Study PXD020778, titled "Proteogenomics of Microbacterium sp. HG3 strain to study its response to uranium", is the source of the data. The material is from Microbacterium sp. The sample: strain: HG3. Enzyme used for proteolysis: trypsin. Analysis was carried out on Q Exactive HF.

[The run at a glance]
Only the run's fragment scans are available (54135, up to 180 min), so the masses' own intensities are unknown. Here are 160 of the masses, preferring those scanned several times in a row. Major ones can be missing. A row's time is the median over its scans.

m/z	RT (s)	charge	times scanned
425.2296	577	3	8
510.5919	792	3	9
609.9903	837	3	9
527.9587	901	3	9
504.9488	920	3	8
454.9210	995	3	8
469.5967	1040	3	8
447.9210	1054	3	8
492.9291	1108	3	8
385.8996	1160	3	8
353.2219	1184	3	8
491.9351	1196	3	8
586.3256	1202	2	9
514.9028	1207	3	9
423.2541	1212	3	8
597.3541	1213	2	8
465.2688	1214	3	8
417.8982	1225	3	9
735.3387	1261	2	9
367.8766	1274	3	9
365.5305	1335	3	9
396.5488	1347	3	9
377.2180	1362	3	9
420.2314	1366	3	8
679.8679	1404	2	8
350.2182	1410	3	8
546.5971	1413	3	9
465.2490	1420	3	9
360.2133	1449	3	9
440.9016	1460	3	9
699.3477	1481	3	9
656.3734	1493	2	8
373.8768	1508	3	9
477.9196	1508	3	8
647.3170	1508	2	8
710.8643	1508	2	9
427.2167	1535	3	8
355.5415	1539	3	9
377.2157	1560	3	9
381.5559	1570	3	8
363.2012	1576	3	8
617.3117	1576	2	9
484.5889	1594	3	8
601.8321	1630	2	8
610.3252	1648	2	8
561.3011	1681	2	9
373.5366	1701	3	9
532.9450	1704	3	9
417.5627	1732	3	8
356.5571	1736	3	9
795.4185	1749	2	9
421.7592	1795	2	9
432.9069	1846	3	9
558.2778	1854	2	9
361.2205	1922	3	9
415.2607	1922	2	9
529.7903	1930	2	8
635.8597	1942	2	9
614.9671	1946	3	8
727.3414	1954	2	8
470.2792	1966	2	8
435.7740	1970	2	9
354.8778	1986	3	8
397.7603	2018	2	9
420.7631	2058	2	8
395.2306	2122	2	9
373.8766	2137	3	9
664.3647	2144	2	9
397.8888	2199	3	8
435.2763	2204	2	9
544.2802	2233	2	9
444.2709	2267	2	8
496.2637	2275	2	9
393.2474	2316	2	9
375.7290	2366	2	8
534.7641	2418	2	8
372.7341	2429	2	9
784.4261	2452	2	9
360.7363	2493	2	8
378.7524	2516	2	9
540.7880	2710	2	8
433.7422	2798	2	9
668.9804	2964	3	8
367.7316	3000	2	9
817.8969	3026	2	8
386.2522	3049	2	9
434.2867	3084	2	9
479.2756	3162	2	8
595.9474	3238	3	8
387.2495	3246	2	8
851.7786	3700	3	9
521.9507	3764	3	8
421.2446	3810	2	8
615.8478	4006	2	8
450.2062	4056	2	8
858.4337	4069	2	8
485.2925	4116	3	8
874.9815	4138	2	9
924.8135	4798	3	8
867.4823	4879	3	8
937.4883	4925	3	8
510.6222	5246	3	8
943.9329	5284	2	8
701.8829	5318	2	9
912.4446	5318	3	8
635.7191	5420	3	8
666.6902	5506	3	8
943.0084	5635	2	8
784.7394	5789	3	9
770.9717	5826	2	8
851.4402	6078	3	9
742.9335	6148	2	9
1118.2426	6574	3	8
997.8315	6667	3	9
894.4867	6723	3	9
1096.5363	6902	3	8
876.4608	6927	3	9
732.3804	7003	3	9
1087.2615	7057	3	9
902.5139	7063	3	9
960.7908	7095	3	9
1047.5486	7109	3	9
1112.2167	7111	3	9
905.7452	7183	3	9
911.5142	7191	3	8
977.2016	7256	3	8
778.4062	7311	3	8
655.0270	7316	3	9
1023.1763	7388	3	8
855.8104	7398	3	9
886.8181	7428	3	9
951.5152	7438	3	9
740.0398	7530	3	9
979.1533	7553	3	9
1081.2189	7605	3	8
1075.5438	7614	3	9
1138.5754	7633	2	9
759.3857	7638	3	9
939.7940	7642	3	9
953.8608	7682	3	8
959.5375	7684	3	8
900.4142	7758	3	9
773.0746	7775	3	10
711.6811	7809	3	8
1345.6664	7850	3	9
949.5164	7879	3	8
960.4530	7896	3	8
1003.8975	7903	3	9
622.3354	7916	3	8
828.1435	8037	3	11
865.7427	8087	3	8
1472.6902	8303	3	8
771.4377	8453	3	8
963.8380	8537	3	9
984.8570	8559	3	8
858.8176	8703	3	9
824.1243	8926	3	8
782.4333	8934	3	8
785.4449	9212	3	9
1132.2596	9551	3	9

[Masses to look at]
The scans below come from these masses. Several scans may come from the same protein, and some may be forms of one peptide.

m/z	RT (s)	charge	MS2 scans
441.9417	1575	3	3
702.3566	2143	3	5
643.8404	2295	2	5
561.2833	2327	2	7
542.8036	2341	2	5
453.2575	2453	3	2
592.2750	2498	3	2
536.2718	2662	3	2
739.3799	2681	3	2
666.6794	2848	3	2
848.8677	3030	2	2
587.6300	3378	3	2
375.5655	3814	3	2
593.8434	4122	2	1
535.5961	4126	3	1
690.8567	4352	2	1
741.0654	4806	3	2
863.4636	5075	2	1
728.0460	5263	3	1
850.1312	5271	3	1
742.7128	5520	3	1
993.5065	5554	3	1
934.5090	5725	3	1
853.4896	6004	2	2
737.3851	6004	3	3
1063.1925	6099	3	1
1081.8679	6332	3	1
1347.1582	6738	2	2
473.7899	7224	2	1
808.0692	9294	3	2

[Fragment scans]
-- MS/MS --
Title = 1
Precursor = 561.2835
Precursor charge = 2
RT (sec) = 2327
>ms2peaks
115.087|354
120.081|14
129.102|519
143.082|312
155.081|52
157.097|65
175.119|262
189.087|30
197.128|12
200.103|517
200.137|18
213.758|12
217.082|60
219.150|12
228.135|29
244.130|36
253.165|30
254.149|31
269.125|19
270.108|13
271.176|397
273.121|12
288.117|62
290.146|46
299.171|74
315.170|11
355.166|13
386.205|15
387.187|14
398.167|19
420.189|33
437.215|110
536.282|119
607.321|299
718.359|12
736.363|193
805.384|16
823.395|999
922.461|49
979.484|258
Candidate: AAGVSEAVFDR (very strong)
Identified fragments: 175.119 -> y1; 290.146 -> y2; 437.215 -> y3; 536.282 -> y4; 607.321 -> y5; 736.363 -> y6; 823.395 -> y7; 922.461 -> y8; 979.484 -> y9; 143.082 -> b2; 200.103 -> b3; 299.171 -> b4; 386.205 -> b5; 273.121 -> y2-17; 420.189 -> y3-17; 718.359 -> y6-18; 805.384 -> y7-18; 115.087 -> a2; 271.176 -> a4; 129.102 -> internal-GV-28; 157.097 -> internal-GV; 189.087 -> internal-SE-28; 217.082 -> internal-SE; 228.135 -> internal-AGV; 244.130 -> internal-GVS; 270.108 -> internal-SEA-18; 288.117 -> internal-SEA; 387.187 -> internal-VSEA; 120.081 -> immonium F

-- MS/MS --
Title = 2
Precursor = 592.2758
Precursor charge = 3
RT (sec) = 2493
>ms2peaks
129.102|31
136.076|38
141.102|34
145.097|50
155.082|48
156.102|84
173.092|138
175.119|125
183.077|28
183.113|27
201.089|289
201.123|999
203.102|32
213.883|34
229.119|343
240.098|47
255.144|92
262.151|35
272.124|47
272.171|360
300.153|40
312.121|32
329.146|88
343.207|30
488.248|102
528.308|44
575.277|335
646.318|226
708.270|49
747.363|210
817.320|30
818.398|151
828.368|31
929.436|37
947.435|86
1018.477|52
Candidate: DIAEAEQAEATASSEPR (very strong)
Identified fragments: 175.119 -> y1; 272.171 -> y2; 488.248 -> y4; 575.277 -> y5; 646.318 -> y6; 747.363 -> y7; 818.398 -> y8; 947.435 -> y9; 1018.477 -> y10; 229.119 -> b2; 300.153 -> b3; 828.368 -> b8; 255.144 -> y2-17; 929.436 -> y9-18; 201.123 -> a2; 145.097 -> internal-AT-28; 155.082 -> internal-AT-18; 173.092 -> internal-AT; 272.124 -> internal-AEA; 329.146 -> internal-AEQ

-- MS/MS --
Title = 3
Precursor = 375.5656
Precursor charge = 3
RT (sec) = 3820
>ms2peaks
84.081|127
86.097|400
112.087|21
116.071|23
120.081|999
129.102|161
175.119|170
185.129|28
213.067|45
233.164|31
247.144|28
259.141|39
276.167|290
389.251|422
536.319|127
Candidate: LKVFTFLTR (very strong)
Identified fragments: 175.119 -> y1; 276.167 -> y2; 389.251 -> y3; 536.319 -> y4; 259.141 -> y2-17; 247.144 -> internal-VF; 84.081 -> immonium K-17; 86.097 -> immonium L/I; 112.087 -> immonium R-17; 120.081 -> immonium F

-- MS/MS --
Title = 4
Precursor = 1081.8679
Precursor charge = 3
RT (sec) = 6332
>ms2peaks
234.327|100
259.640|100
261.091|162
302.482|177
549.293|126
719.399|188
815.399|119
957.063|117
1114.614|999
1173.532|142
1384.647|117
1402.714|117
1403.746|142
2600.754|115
Candidate: VAGVDMLEGEDGPLVMEVNSSPGLQGIETATK (weak)
Identified fragments: 549.293 -> y5; 719.399 -> y7; 1114.614 -> y11; 1402.714 -> y14; 815.399 -> b8; 1173.532 -> b12; 261.091 -> internal-ME

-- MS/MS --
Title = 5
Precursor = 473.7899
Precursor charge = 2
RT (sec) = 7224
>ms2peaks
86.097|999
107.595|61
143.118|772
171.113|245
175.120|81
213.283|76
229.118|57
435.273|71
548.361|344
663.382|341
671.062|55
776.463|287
Candidate: GLLDLLFR (very strong)
Identified fragments: 175.120 -> y1; 435.273 -> y3; 548.361 -> y4; 663.382 -> y5; 776.463 -> y6; 171.113 -> b2; 143.118 -> a2; 229.118 -> internal-LD; 86.097 -> immonium L/I

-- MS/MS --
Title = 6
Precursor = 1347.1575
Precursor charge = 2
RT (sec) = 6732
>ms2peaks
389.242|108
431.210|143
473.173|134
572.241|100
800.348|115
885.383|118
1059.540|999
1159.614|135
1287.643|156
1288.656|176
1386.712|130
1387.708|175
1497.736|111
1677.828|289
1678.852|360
Candidate: STLEVEDEIYQVEVPMEDVVEIK (strong)
Identified fragments: 389.242 -> y3; 1059.540 -> y9; 1287.643 -> y11; 1386.712 -> y12; 1677.828 -> y14; 431.210 -> b4; 1497.736 -> y13-17; 885.383 -> b8-18; 1288.656 -> y11 iso1; 1387.708 -> y12 iso1

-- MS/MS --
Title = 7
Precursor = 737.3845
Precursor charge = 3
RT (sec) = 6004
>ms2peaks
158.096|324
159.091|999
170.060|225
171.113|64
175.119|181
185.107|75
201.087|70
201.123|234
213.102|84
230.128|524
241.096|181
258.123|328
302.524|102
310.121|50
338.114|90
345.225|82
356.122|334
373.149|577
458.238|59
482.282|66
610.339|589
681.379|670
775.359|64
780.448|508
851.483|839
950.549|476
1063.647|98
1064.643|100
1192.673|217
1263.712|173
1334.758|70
Candidate: WADITGMTAAELVAVAGAHAVR (very strong)
Identified fragments: 175.119 -> y1; 345.225 -> y3; 482.282 -> y4; 610.339 -> y6; 681.379 -> y7; 780.448 -> y8; 851.483 -> y9; 950.549 -> y10; 1063.647 -> y11; 1192.673 -> y12; 1263.712 -> y13; 1334.758 -> y14; 258.123 -> b2; 373.149 -> b3; 230.128 -> a2; 171.113 -> internal-VA; 201.087 -> internal-AE; 159.091 -> immonium W; 1064.643 -> y11 iso1

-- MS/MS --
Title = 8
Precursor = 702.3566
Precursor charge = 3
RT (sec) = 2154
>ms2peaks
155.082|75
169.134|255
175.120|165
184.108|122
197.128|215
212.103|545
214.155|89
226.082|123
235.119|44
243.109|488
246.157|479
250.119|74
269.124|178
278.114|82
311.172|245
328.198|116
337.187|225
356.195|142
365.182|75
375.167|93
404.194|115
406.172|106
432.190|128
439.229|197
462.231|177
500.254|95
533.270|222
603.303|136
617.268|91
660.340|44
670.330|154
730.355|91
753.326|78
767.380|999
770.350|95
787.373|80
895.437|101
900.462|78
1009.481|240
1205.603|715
Candidate: IGPNYNQLPVNQPHASEAR (very strong)
Identified fragments: 175.120 -> y1; 246.157 -> y2; 462.231 -> y4; 533.270 -> y5; 670.330 -> y6; 767.380 -> y7; 895.437 -> y8; 1009.481 -> y9; 1205.603 -> y11; 603.303 -> y11^2; 787.373 -> b7; 900.462 -> b8; 365.182 -> b4-17; 770.350 -> b7-17; 155.082 -> internal-GP; 169.134 -> internal-PV-28; 184.108 -> internal-PN-28; 197.128 -> internal-PV; 212.103 -> internal-PN; 235.119 -> internal-PH; 243.109 -> internal-NQ; 250.119 -> internal-NY-28; 269.124 -> internal-GPN; 278.114 -> internal-NY; 311.172 -> internal-PVN; 356.195 -> internal-NQL; 375.167 -> internal-PNY; 406.172 -> internal-YNQ; 432.190 -> internal-GPNY; 439.229 -> internal-PVNQ; 617.268 -> internal-PNYNQ; 730.355 -> internal-PNYNQL

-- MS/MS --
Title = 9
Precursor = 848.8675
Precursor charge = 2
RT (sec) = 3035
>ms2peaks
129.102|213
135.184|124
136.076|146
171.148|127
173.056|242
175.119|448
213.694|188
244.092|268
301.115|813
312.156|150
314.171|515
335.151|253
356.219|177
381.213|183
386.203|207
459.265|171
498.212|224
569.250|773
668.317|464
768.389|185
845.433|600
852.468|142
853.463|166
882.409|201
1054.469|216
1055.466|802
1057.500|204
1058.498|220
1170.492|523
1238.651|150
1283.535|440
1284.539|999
Candidate: DGAGLNDGDDVVAYC(+57.02)R (very strong)
Identified fragments: 175.119 -> y1; 335.151 -> y2; 498.212 -> y3; 569.250 -> y4; 668.317 -> y5; 882.409 -> y7; 1054.469 -> y9; 1283.535 -> y11; 173.056 -> b2; 244.092 -> b3; 301.115 -> b4; 314.171 -> internal-DVV; 136.076 -> immonium Y

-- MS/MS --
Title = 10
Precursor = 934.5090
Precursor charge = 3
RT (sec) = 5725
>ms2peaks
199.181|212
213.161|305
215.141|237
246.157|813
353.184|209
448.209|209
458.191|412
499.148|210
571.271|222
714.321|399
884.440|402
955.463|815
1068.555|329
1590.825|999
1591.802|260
Candidate: LLPSGTDITVITPSPAVALAVAEHSDAR (weak)
Identified fragments: 246.157 -> y2; 448.209 -> y4; 714.321 -> y6; 955.463 -> y9; 1068.555 -> y10; 1590.825 -> y16; 199.181 -> a2; 213.161 -> internal-VI; 215.141 -> internal-IT; 353.184 -> internal-PSPA; 458.191 -> internal-PSGTD; 571.271 -> internal-PSGTDI

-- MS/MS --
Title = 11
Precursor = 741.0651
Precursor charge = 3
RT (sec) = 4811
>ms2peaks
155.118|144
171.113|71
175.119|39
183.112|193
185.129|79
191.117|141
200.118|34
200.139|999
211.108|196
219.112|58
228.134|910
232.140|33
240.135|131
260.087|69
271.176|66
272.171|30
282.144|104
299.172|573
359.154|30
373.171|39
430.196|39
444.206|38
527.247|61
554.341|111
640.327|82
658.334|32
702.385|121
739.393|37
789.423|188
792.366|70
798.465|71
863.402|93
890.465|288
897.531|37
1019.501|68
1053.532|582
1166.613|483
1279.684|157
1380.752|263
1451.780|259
Candidate: NLAVGSDIATLIYTSGSTGRPK (strong)
Identified fragments: 702.385 -> y7; 789.423 -> y8; 890.465 -> y9; 1053.532 -> y10; 1166.613 -> y11; 1279.684 -> y12; 1380.752 -> y13; 1451.780 -> y14; 228.134 -> b2; 299.172 -> b3; 211.108 -> b2-17; 282.144 -> b3-17; 200.139 -> a2; 271.176 -> a3; 171.113 -> internal-AV; 185.129 -> internal-LA; 260.087 -> internal-GSD; 359.154 -> internal-VGSD; 373.171 -> internal-GSDI
Apparently also in the isolation window: RIAAAAPFVSAFGVATEC(+57.02)GIGR, 3+, precursor 741.06. Ions: 175.119 -> y1; 232.140 -> y2; 554.341 -> b6; 792.366 -> y7; 798.465 -> b8; 863.402 -> y8; 897.531 -> b9

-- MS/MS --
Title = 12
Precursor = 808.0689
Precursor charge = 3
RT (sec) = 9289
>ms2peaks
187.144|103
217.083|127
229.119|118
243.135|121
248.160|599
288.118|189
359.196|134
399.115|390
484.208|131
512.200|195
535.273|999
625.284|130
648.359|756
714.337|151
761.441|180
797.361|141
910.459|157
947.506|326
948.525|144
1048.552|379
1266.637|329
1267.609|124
Candidate: EGDDLLATLEVSMTDAILGTETK (strong)
Identified fragments: 248.160 -> y2; 535.273 -> y5; 648.359 -> y6; 761.441 -> y7; 947.506 -> y9; 1048.552 -> y10; 1266.637 -> y12; 714.337 -> b7; 359.196 -> y3-18; 399.115 -> b4-18; 512.200 -> b5-18; 625.284 -> b6-18; 797.361 -> b8-18; 910.459 -> b9-18; 217.083 -> internal-TD; 229.119 -> internal-DL; 243.135 -> internal-LE; 288.118 -> internal-TDA

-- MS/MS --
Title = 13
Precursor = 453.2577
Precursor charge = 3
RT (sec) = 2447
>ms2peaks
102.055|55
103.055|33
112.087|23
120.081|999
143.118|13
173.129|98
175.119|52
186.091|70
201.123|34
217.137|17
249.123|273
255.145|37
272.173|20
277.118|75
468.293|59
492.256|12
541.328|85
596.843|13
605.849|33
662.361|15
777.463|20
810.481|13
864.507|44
Candidate: FESLSGLRPVPR (strong)
Identified fragments: 175.119 -> y1; 272.173 -> y2; 468.293 -> y4; 541.328 -> y10^2; 605.849 -> y11^2; 277.118 -> b2; 255.145 -> y2-17; 864.507 -> y8-17; 596.843 -> y11-18^2; 249.123 -> a2; 173.129 -> internal-SL-28; 201.123 -> internal-SL; 102.055 -> immonium E; 112.087 -> immonium R-17; 120.081 -> immonium F

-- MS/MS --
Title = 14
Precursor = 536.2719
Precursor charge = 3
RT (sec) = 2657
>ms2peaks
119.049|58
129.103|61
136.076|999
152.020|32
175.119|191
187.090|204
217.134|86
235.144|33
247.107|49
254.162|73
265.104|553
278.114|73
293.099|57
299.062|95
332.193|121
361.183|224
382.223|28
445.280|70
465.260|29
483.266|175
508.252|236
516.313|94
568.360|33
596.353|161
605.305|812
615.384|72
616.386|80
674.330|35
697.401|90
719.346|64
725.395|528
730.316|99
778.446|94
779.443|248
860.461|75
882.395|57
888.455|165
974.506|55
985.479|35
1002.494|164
Candidate: RPQTLEYNPFGER (very strong)
Identified fragments: 175.119 -> y1; 361.183 -> y3; 508.252 -> y4; 605.305 -> y5; 719.346 -> y6; 254.162 -> b2; 382.223 -> b3; 483.266 -> b4; 596.353 -> b5; 725.395 -> b6; 888.455 -> b7; 1002.494 -> b8; 465.260 -> b4-18; 985.479 -> b8-17; 568.360 -> a5; 697.401 -> a6; 860.461 -> a7; 974.506 -> a8; 278.114 -> internal-YN; 136.076 -> immonium Y

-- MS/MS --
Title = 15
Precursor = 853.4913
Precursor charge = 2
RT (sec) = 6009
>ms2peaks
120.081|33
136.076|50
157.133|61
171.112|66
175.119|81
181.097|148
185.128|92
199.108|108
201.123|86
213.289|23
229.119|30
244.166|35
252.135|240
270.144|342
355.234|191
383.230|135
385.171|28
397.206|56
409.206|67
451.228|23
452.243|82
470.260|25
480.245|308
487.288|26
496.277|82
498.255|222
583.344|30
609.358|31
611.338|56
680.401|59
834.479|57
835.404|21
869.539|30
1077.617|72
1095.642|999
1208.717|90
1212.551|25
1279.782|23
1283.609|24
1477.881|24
Candidate: DLPTAIPEGLVIAATPK (strong)
Identified fragments: 244.166 -> y2; 487.288 -> y5; 869.539 -> y9; 1095.642 -> y11; 1208.717 -> y12; 1279.782 -> y13; 1477.881 -> y15; 229.119 -> b2; 498.255 -> b5; 611.338 -> b6; 470.260 -> y5-17; 583.344 -> y6-17; 1077.617 -> y11-18; 409.206 -> b4-18; 480.245 -> b5-18; 201.123 -> a2; 157.133 -> internal-AI-28; 171.112 -> internal-GL; 181.097 -> internal-PT-18; 185.128 -> internal-AI; 199.108 -> internal-PT; 252.135 -> internal-PTA-18; 270.144 -> internal-PTA; 355.234 -> internal-VIAA; 383.230 -> internal-LPTA; 397.206 -> internal-IPEG; 496.277 -> internal-PEGLV; 609.358 -> internal-PEGLVI

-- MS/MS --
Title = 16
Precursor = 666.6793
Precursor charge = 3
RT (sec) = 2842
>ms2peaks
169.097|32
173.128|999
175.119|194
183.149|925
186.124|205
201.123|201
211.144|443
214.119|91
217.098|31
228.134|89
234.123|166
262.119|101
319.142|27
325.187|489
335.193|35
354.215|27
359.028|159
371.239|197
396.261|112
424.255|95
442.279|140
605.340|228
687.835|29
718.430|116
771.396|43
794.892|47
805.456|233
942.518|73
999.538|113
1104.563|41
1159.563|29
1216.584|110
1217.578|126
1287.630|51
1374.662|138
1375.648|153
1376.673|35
Candidate: TVPLNVSAGC(+57.02)GHSIYAPVR (very strong)
Identified fragments: 175.119 -> y1; 371.239 -> y3; 186.124 -> y3^2; 442.279 -> y4; 605.340 -> y5; 718.430 -> y6; 805.456 -> y7; 942.518 -> y8; 999.538 -> y9; 1159.563 -> y10; 1216.584 -> y11; 1287.630 -> y12; 1374.662 -> y13; 687.835 -> y13^2; 201.123 -> b2; 354.215 -> y3-17; 1376.673 -> b14-17; 173.128 -> a2; 169.097 -> internal-AP; 183.149 -> internal-PL-28; 211.144 -> internal-PL; 214.119 -> internal-NV; 228.134 -> internal-LN; 325.187 -> internal-PLN; 424.255 -> internal-VPLN; 1217.578 -> y11 iso1

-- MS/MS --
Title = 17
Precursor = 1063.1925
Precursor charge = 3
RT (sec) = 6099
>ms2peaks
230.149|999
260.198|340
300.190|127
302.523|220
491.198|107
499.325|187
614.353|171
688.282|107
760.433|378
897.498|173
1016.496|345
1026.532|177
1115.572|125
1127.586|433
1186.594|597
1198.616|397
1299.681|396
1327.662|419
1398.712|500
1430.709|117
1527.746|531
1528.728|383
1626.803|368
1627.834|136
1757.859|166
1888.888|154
Candidate: VVTKADGTEDVAIMMVEAEATEHSWNLIK (very strong)
Identified fragments: 260.198 -> y2; 760.433 -> y6; 897.498 -> y7; 1026.532 -> y8; 1127.586 -> y9; 1198.616 -> y10; 1327.662 -> y11; 1398.712 -> y12; 1527.746 -> y13; 1626.803 -> y14; 1757.859 -> y15; 1888.888 -> y16; 300.190 -> b3; 499.325 -> b5; 614.353 -> b6; 1016.496 -> b10; 1115.572 -> b11; 1186.594 -> b12; 1299.681 -> b13; 1430.709 -> b14; 230.149 -> internal-TK; 491.198 -> internal-MMVE

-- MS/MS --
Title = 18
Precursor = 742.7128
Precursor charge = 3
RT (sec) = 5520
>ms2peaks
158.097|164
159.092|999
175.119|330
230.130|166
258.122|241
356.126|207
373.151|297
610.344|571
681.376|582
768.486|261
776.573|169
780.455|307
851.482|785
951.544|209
Compared with scan 7, the neutral mass is about 15.98 Da heavier. Recurring here: scan 7's b2, b3, y1, y6, y7, y8 and y9.
Candidate: WADITGM(+15.99)TAAELVAVAGAHAVR (strong)
Identified fragments: 175.119 -> y1; 610.344 -> y6; 681.376 -> y7; 780.455 -> y8; 851.482 -> y9; 258.122 -> b2; 373.151 -> b3; 230.130 -> a2; 159.092 -> immonium W

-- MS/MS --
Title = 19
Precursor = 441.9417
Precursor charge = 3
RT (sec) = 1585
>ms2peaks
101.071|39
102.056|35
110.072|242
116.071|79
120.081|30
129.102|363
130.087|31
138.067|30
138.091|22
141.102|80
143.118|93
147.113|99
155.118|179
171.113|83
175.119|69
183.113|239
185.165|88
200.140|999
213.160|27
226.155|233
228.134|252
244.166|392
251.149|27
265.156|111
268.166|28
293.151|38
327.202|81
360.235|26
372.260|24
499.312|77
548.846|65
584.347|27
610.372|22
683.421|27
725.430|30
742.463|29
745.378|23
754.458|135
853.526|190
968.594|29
Candidate: NLVAVLRGEKPK (strong)
Identified fragments: 147.113 -> y1; 244.166 -> y2; 372.260 -> y3; 499.312 -> y9^2; 548.846 -> y10^2; 228.134 -> b2; 327.202 -> b3; 129.102 -> y1-18; 130.087 -> y1-17; 226.155 -> y2-18; 200.140 -> a2; 143.118 -> internal-VA-28; 171.113 -> internal-VA; 185.165 -> internal-LV-28; 213.160 -> internal-LV; 102.056 -> immonium E

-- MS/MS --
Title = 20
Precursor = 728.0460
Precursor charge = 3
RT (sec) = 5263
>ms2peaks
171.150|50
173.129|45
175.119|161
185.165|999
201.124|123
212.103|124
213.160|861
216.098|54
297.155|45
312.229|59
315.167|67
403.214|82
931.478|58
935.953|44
Candidate: IVVTGGVPNIGEDWWRPMR (strong)
Identified fragments: 175.119 -> y1; 403.214 -> y3; 931.478 -> y6; 935.953 -> y16^2; 213.160 -> b2; 312.229 -> b3; 185.165 -> a2; 173.129 -> internal-VT-28; 201.124 -> internal-VT; 212.103 -> internal-PN; 216.098 -> internal-TGG; 315.167 -> internal-VTGG

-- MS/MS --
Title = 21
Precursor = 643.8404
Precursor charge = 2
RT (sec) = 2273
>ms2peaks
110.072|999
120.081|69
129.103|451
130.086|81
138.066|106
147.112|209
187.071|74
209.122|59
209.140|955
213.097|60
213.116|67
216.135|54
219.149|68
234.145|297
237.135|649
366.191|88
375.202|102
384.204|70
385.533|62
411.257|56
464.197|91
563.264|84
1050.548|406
Candidate: HVFVQLVDDSK (very strong)
Identified fragments: 147.112 -> y1; 234.145 -> y2; 464.197 -> y4; 563.264 -> y5; 1050.548 -> y9; 237.135 -> b2; 384.204 -> b3; 129.103 -> y1-18; 130.086 -> y1-17; 216.135 -> y2-18; 366.191 -> b3-18; 209.140 -> a2; 375.202 -> internal-FVQ; 110.072 -> immonium H; 120.081 -> immonium F

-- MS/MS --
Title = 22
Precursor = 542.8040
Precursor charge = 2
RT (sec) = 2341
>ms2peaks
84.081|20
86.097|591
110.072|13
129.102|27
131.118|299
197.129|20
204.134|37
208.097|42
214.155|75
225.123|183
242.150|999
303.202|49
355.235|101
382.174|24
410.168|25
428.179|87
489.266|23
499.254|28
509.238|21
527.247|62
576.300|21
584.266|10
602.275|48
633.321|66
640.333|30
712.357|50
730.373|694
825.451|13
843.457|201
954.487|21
Candidate: LQLPGSGEVGK (very strong)
Identified fragments: 204.134 -> y2; 303.202 -> y3; 489.266 -> y5; 576.300 -> y6; 633.321 -> y7; 730.373 -> y8; 843.457 -> y9; 242.150 -> b2; 355.235 -> b3; 129.102 -> y1-18; 712.357 -> y8-18; 825.451 -> y9-18; 954.487 -> y10-17; 225.123 -> b2-17; 214.155 -> a2; 428.179 -> internal-PGSGE; 527.247 -> internal-PGSGEV; 84.081 -> immonium K-17; 86.097 -> immonium L/I

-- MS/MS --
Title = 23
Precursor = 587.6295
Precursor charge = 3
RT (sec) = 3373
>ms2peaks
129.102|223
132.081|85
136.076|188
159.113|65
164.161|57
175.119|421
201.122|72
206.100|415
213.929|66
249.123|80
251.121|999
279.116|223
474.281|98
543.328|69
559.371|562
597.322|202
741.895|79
Candidate: MFESVQTLIDEHRR (weak)
Identified fragments: 175.119 -> y1; 597.322 -> y4; 741.895 -> y12^2; 279.116 -> b2; 251.121 -> a2

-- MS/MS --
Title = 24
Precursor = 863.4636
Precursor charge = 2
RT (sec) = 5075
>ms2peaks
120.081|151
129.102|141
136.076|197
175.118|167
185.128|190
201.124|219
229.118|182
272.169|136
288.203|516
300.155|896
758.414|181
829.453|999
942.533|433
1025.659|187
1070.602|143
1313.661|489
Candidate: LADIDQQIAQLNDLR (very strong)
Identified fragments: 175.118 -> y1; 288.203 -> y2; 758.414 -> y6; 829.453 -> y7; 942.533 -> y8; 1070.602 -> y9; 185.128 -> b2; 300.155 -> b3; 201.124 -> internal-DI-28; 229.118 -> internal-DI

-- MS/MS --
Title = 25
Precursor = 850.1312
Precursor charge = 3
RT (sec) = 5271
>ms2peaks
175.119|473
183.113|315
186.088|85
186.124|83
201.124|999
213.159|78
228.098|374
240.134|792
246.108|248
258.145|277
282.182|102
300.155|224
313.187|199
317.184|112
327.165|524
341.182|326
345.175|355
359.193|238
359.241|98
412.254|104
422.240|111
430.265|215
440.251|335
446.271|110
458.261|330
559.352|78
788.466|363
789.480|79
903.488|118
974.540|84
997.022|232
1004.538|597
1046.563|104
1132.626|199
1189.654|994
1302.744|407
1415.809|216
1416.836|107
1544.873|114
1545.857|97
Candidate: VTGSIVFDGQELLGKTDTQLSAIR (strong)
Identified fragments: 175.119 -> y1; 359.241 -> y3; 446.271 -> y4; 559.352 -> y5; 788.466 -> y7; 903.488 -> y8; 1004.538 -> y9; 1132.626 -> y10; 1189.654 -> y11; 1302.744 -> y12; 1415.809 -> y13; 1544.873 -> y14; 201.124 -> b2; 258.145 -> b3; 345.175 -> b4; 458.261 -> b5; 183.113 -> b2-18; 240.134 -> b3-18; 327.165 -> b4-18; 440.251 -> b5-18; 317.184 -> a4; 430.265 -> a5; 186.088 -> internal-GQ; 186.124 -> internal-GK; 213.159 -> internal-IV; 228.098 -> internal-TGS-18; 246.108 -> internal-TGS; 359.193 -> internal-TGSI

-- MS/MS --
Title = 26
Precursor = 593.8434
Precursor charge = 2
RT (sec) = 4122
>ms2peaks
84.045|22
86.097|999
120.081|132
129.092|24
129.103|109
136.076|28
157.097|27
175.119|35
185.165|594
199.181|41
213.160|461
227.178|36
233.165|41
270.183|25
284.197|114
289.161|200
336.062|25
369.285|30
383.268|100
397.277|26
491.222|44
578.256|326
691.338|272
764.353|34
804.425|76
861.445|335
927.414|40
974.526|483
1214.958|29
Candidate: IVLGLLSSDGGR (very strong)
Identified fragments: 175.119 -> y1; 289.161 -> y3; 491.222 -> y5; 578.256 -> y6; 691.338 -> y7; 804.425 -> y8; 861.445 -> y9; 974.526 -> y10; 213.160 -> b2; 383.268 -> b4; 185.165 -> a2; 199.181 -> internal-LL-28; 227.178 -> internal-LL; 270.183 -> internal-VLG; 284.197 -> internal-LGL; 86.097 -> immonium L/I

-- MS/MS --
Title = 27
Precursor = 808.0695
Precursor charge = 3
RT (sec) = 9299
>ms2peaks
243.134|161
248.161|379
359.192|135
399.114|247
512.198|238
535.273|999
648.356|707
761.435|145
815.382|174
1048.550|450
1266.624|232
The same precursor as scan 12 and at about the same time. Shared peaks include that scan's y2, y5, y6, y7, y10 and y12.
Candidate: EGDDLLATLEVSMTDAILGTETK (strong)
Identified fragments: 248.161 -> y2; 535.273 -> y5; 648.356 -> y6; 761.435 -> y7; 1048.550 -> y10; 1266.624 -> y12; 815.382 -> b8; 359.192 -> y3-18; 399.114 -> b4-18; 512.198 -> b5-18; 243.134 -> internal-LE

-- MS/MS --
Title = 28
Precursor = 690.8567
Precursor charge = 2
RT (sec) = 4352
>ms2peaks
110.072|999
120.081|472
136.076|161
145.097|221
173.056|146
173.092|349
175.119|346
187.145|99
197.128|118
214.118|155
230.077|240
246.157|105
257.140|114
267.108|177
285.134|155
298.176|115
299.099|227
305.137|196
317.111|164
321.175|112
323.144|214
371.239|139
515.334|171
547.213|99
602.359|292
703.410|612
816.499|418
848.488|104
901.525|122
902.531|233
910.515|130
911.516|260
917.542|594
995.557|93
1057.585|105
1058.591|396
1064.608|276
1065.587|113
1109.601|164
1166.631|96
Candidate: DGGSFTLTSGVLAR (very strong)
Identified fragments: 175.119 -> y1; 246.157 -> y2; 515.334 -> y5; 602.359 -> y6; 703.410 -> y7; 816.499 -> y8; 917.542 -> y9; 1064.608 -> y10; 173.056 -> b2; 230.077 -> b3; 317.111 -> b4; 299.099 -> b4-18; 547.213 -> b6-18; 120.081 -> immonium F

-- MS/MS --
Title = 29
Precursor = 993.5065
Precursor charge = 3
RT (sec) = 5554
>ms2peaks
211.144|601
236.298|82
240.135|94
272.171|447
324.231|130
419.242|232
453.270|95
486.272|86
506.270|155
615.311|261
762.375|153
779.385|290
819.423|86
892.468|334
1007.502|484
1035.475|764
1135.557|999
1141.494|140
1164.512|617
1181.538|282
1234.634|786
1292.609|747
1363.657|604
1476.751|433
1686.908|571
Candidate: TDRLEFTGDEKPLLEVQDLC(+57.02)ISFPR (very strong)
Identified fragments: 272.171 -> y2; 419.242 -> y3; 506.270 -> y4; 779.385 -> y6; 892.468 -> y7; 1007.502 -> y8; 1135.557 -> y9; 1234.634 -> y10; 1363.657 -> y11; 1476.751 -> y12; 1686.908 -> y14; 486.272 -> b4; 615.311 -> b5; 762.375 -> b6; 1035.475 -> b9; 1164.512 -> b10; 1292.609 -> b11; 211.144 -> internal-PL; 453.270 -> internal-PLLE

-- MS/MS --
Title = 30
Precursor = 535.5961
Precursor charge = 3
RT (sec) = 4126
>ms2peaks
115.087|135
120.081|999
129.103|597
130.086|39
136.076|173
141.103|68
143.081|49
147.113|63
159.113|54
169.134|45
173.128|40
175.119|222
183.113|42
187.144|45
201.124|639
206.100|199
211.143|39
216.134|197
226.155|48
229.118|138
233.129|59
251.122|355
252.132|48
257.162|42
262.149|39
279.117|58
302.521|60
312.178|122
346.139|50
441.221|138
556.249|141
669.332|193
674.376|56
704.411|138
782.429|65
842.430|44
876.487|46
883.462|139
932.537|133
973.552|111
Candidate: MFESVQTLIDEHR (very strong)
Identified fragments: 175.119 -> y1; 312.178 -> y2; 441.221 -> y3; 556.249 -> y4; 669.332 -> y5; 883.462 -> y7; 279.117 -> b2; 251.122 -> a2; 201.124 -> internal-ID-28; 229.118 -> internal-ID; 120.081 -> immonium F

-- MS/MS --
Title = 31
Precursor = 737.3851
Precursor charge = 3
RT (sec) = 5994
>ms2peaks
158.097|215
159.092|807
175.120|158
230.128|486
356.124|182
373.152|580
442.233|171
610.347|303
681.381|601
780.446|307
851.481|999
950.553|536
Same precursor as scan 7 and at about the same time. Shared peaks include that scan's b3, y1, y6, y7, y8, y9 and y10.
Candidate: WADITGMTAAELVAVAGAHAVR (strong)
Identified fragments: 175.120 -> y1; 610.347 -> y6; 681.381 -> y7; 780.446 -> y8; 851.481 -> y9; 950.553 -> y10; 373.152 -> b3; 230.128 -> a2; 159.092 -> immonium W

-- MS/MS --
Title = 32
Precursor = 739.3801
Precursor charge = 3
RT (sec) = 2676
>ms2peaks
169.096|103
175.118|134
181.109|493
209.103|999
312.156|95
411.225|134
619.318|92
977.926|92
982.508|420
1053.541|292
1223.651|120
Candidate: HAPDVVIC(+57.02)TGLAGGSAHVAVER (strong)
Identified fragments: 175.118 -> y1; 982.508 -> y10; 1053.541 -> y11; 1223.651 -> y13; 209.103 -> b2; 619.318 -> b6; 181.109 -> a2; 169.096 -> internal-AP; 312.156 -> internal-PDV; 411.225 -> internal-PDVV

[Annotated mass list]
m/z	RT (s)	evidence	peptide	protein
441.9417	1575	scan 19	NLVAVLRGEKPK	-
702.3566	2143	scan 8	IGPNYNQLPVNQPHASEAR	-
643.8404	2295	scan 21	HVFVQLVDDSK	rplR
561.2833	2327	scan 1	AAGVSEAVFDR	rplR
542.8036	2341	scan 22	LQLPGSGEVGK	dnaJ
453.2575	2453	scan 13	FESLSGLRPVPR	-
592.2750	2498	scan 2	DIAEAEQAEATASSEPR	-
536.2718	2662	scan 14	RPQTLEYNPFGER	-
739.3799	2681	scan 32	HAPDVVIC(+57.02)TGLAGGSAHVAVER	-
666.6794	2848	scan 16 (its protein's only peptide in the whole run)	TVPLNVSAGC(+57.02)GHSIYAPVR	Metallophosphoesterase (A0ACD4B463) (rests on one peptide)
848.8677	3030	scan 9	DGAGLNDGDDVVAYC(+57.02)R	-
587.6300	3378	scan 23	MFESVQTLIDEHRR (uncertain)	prfA, if the peptide is right
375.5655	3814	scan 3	LKVFTFLTR	tyrS
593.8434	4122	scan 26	IVLGLLSSDGGR	-
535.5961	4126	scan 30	MFESVQTLIDEHR	prfA
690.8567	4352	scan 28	DGGSFTLTSGVLAR	-
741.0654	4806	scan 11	NLAVGSDIATLIYTSGSTGRPK	-
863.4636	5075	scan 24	LADIDQQIAQLNDLR	-
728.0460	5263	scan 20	IVVTGGVPNIGEDWWRPMR	-
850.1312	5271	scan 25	VTGSIVFDGQELLGKTDTQLSAIR	-
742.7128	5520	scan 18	WADITGM(+15.99)TAAELVAVAGAHAVR	-
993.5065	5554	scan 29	TDRLEFTGDEKPLLEVQDLC(+57.02)ISFPR	-
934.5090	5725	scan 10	LLPSGTDITVITPSPAVALAVAEHSDAR (uncertain)	-
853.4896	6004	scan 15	DLPTAIPEGLVIAATPK	-
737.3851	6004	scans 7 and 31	WADITGMTAAELVAVAGAHAVR	-
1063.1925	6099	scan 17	VVTKADGTEDVAIMMVEAEATEHSWNLIK	-
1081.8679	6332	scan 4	VAGVDMLEGEDGPLVMEVNSSPGLQGIETATK (uncertain)	-
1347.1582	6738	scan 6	STLEVEDEIYQVEVPMEDVVEIK	-
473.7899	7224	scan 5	GLLDLLFR	Cystathionine beta-synthase (A0AAJ5V9X9)
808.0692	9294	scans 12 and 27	EGDDLLATLEVSMTDAILGTETK	-

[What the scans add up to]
- Scans 1 and 21: 2 peptides of 50S ribosomal protein L18 (rplR, A0ACD4B450, Microbacterium maritypicum). These scans cover residues 38-48 and 86-96 of its 119 residues.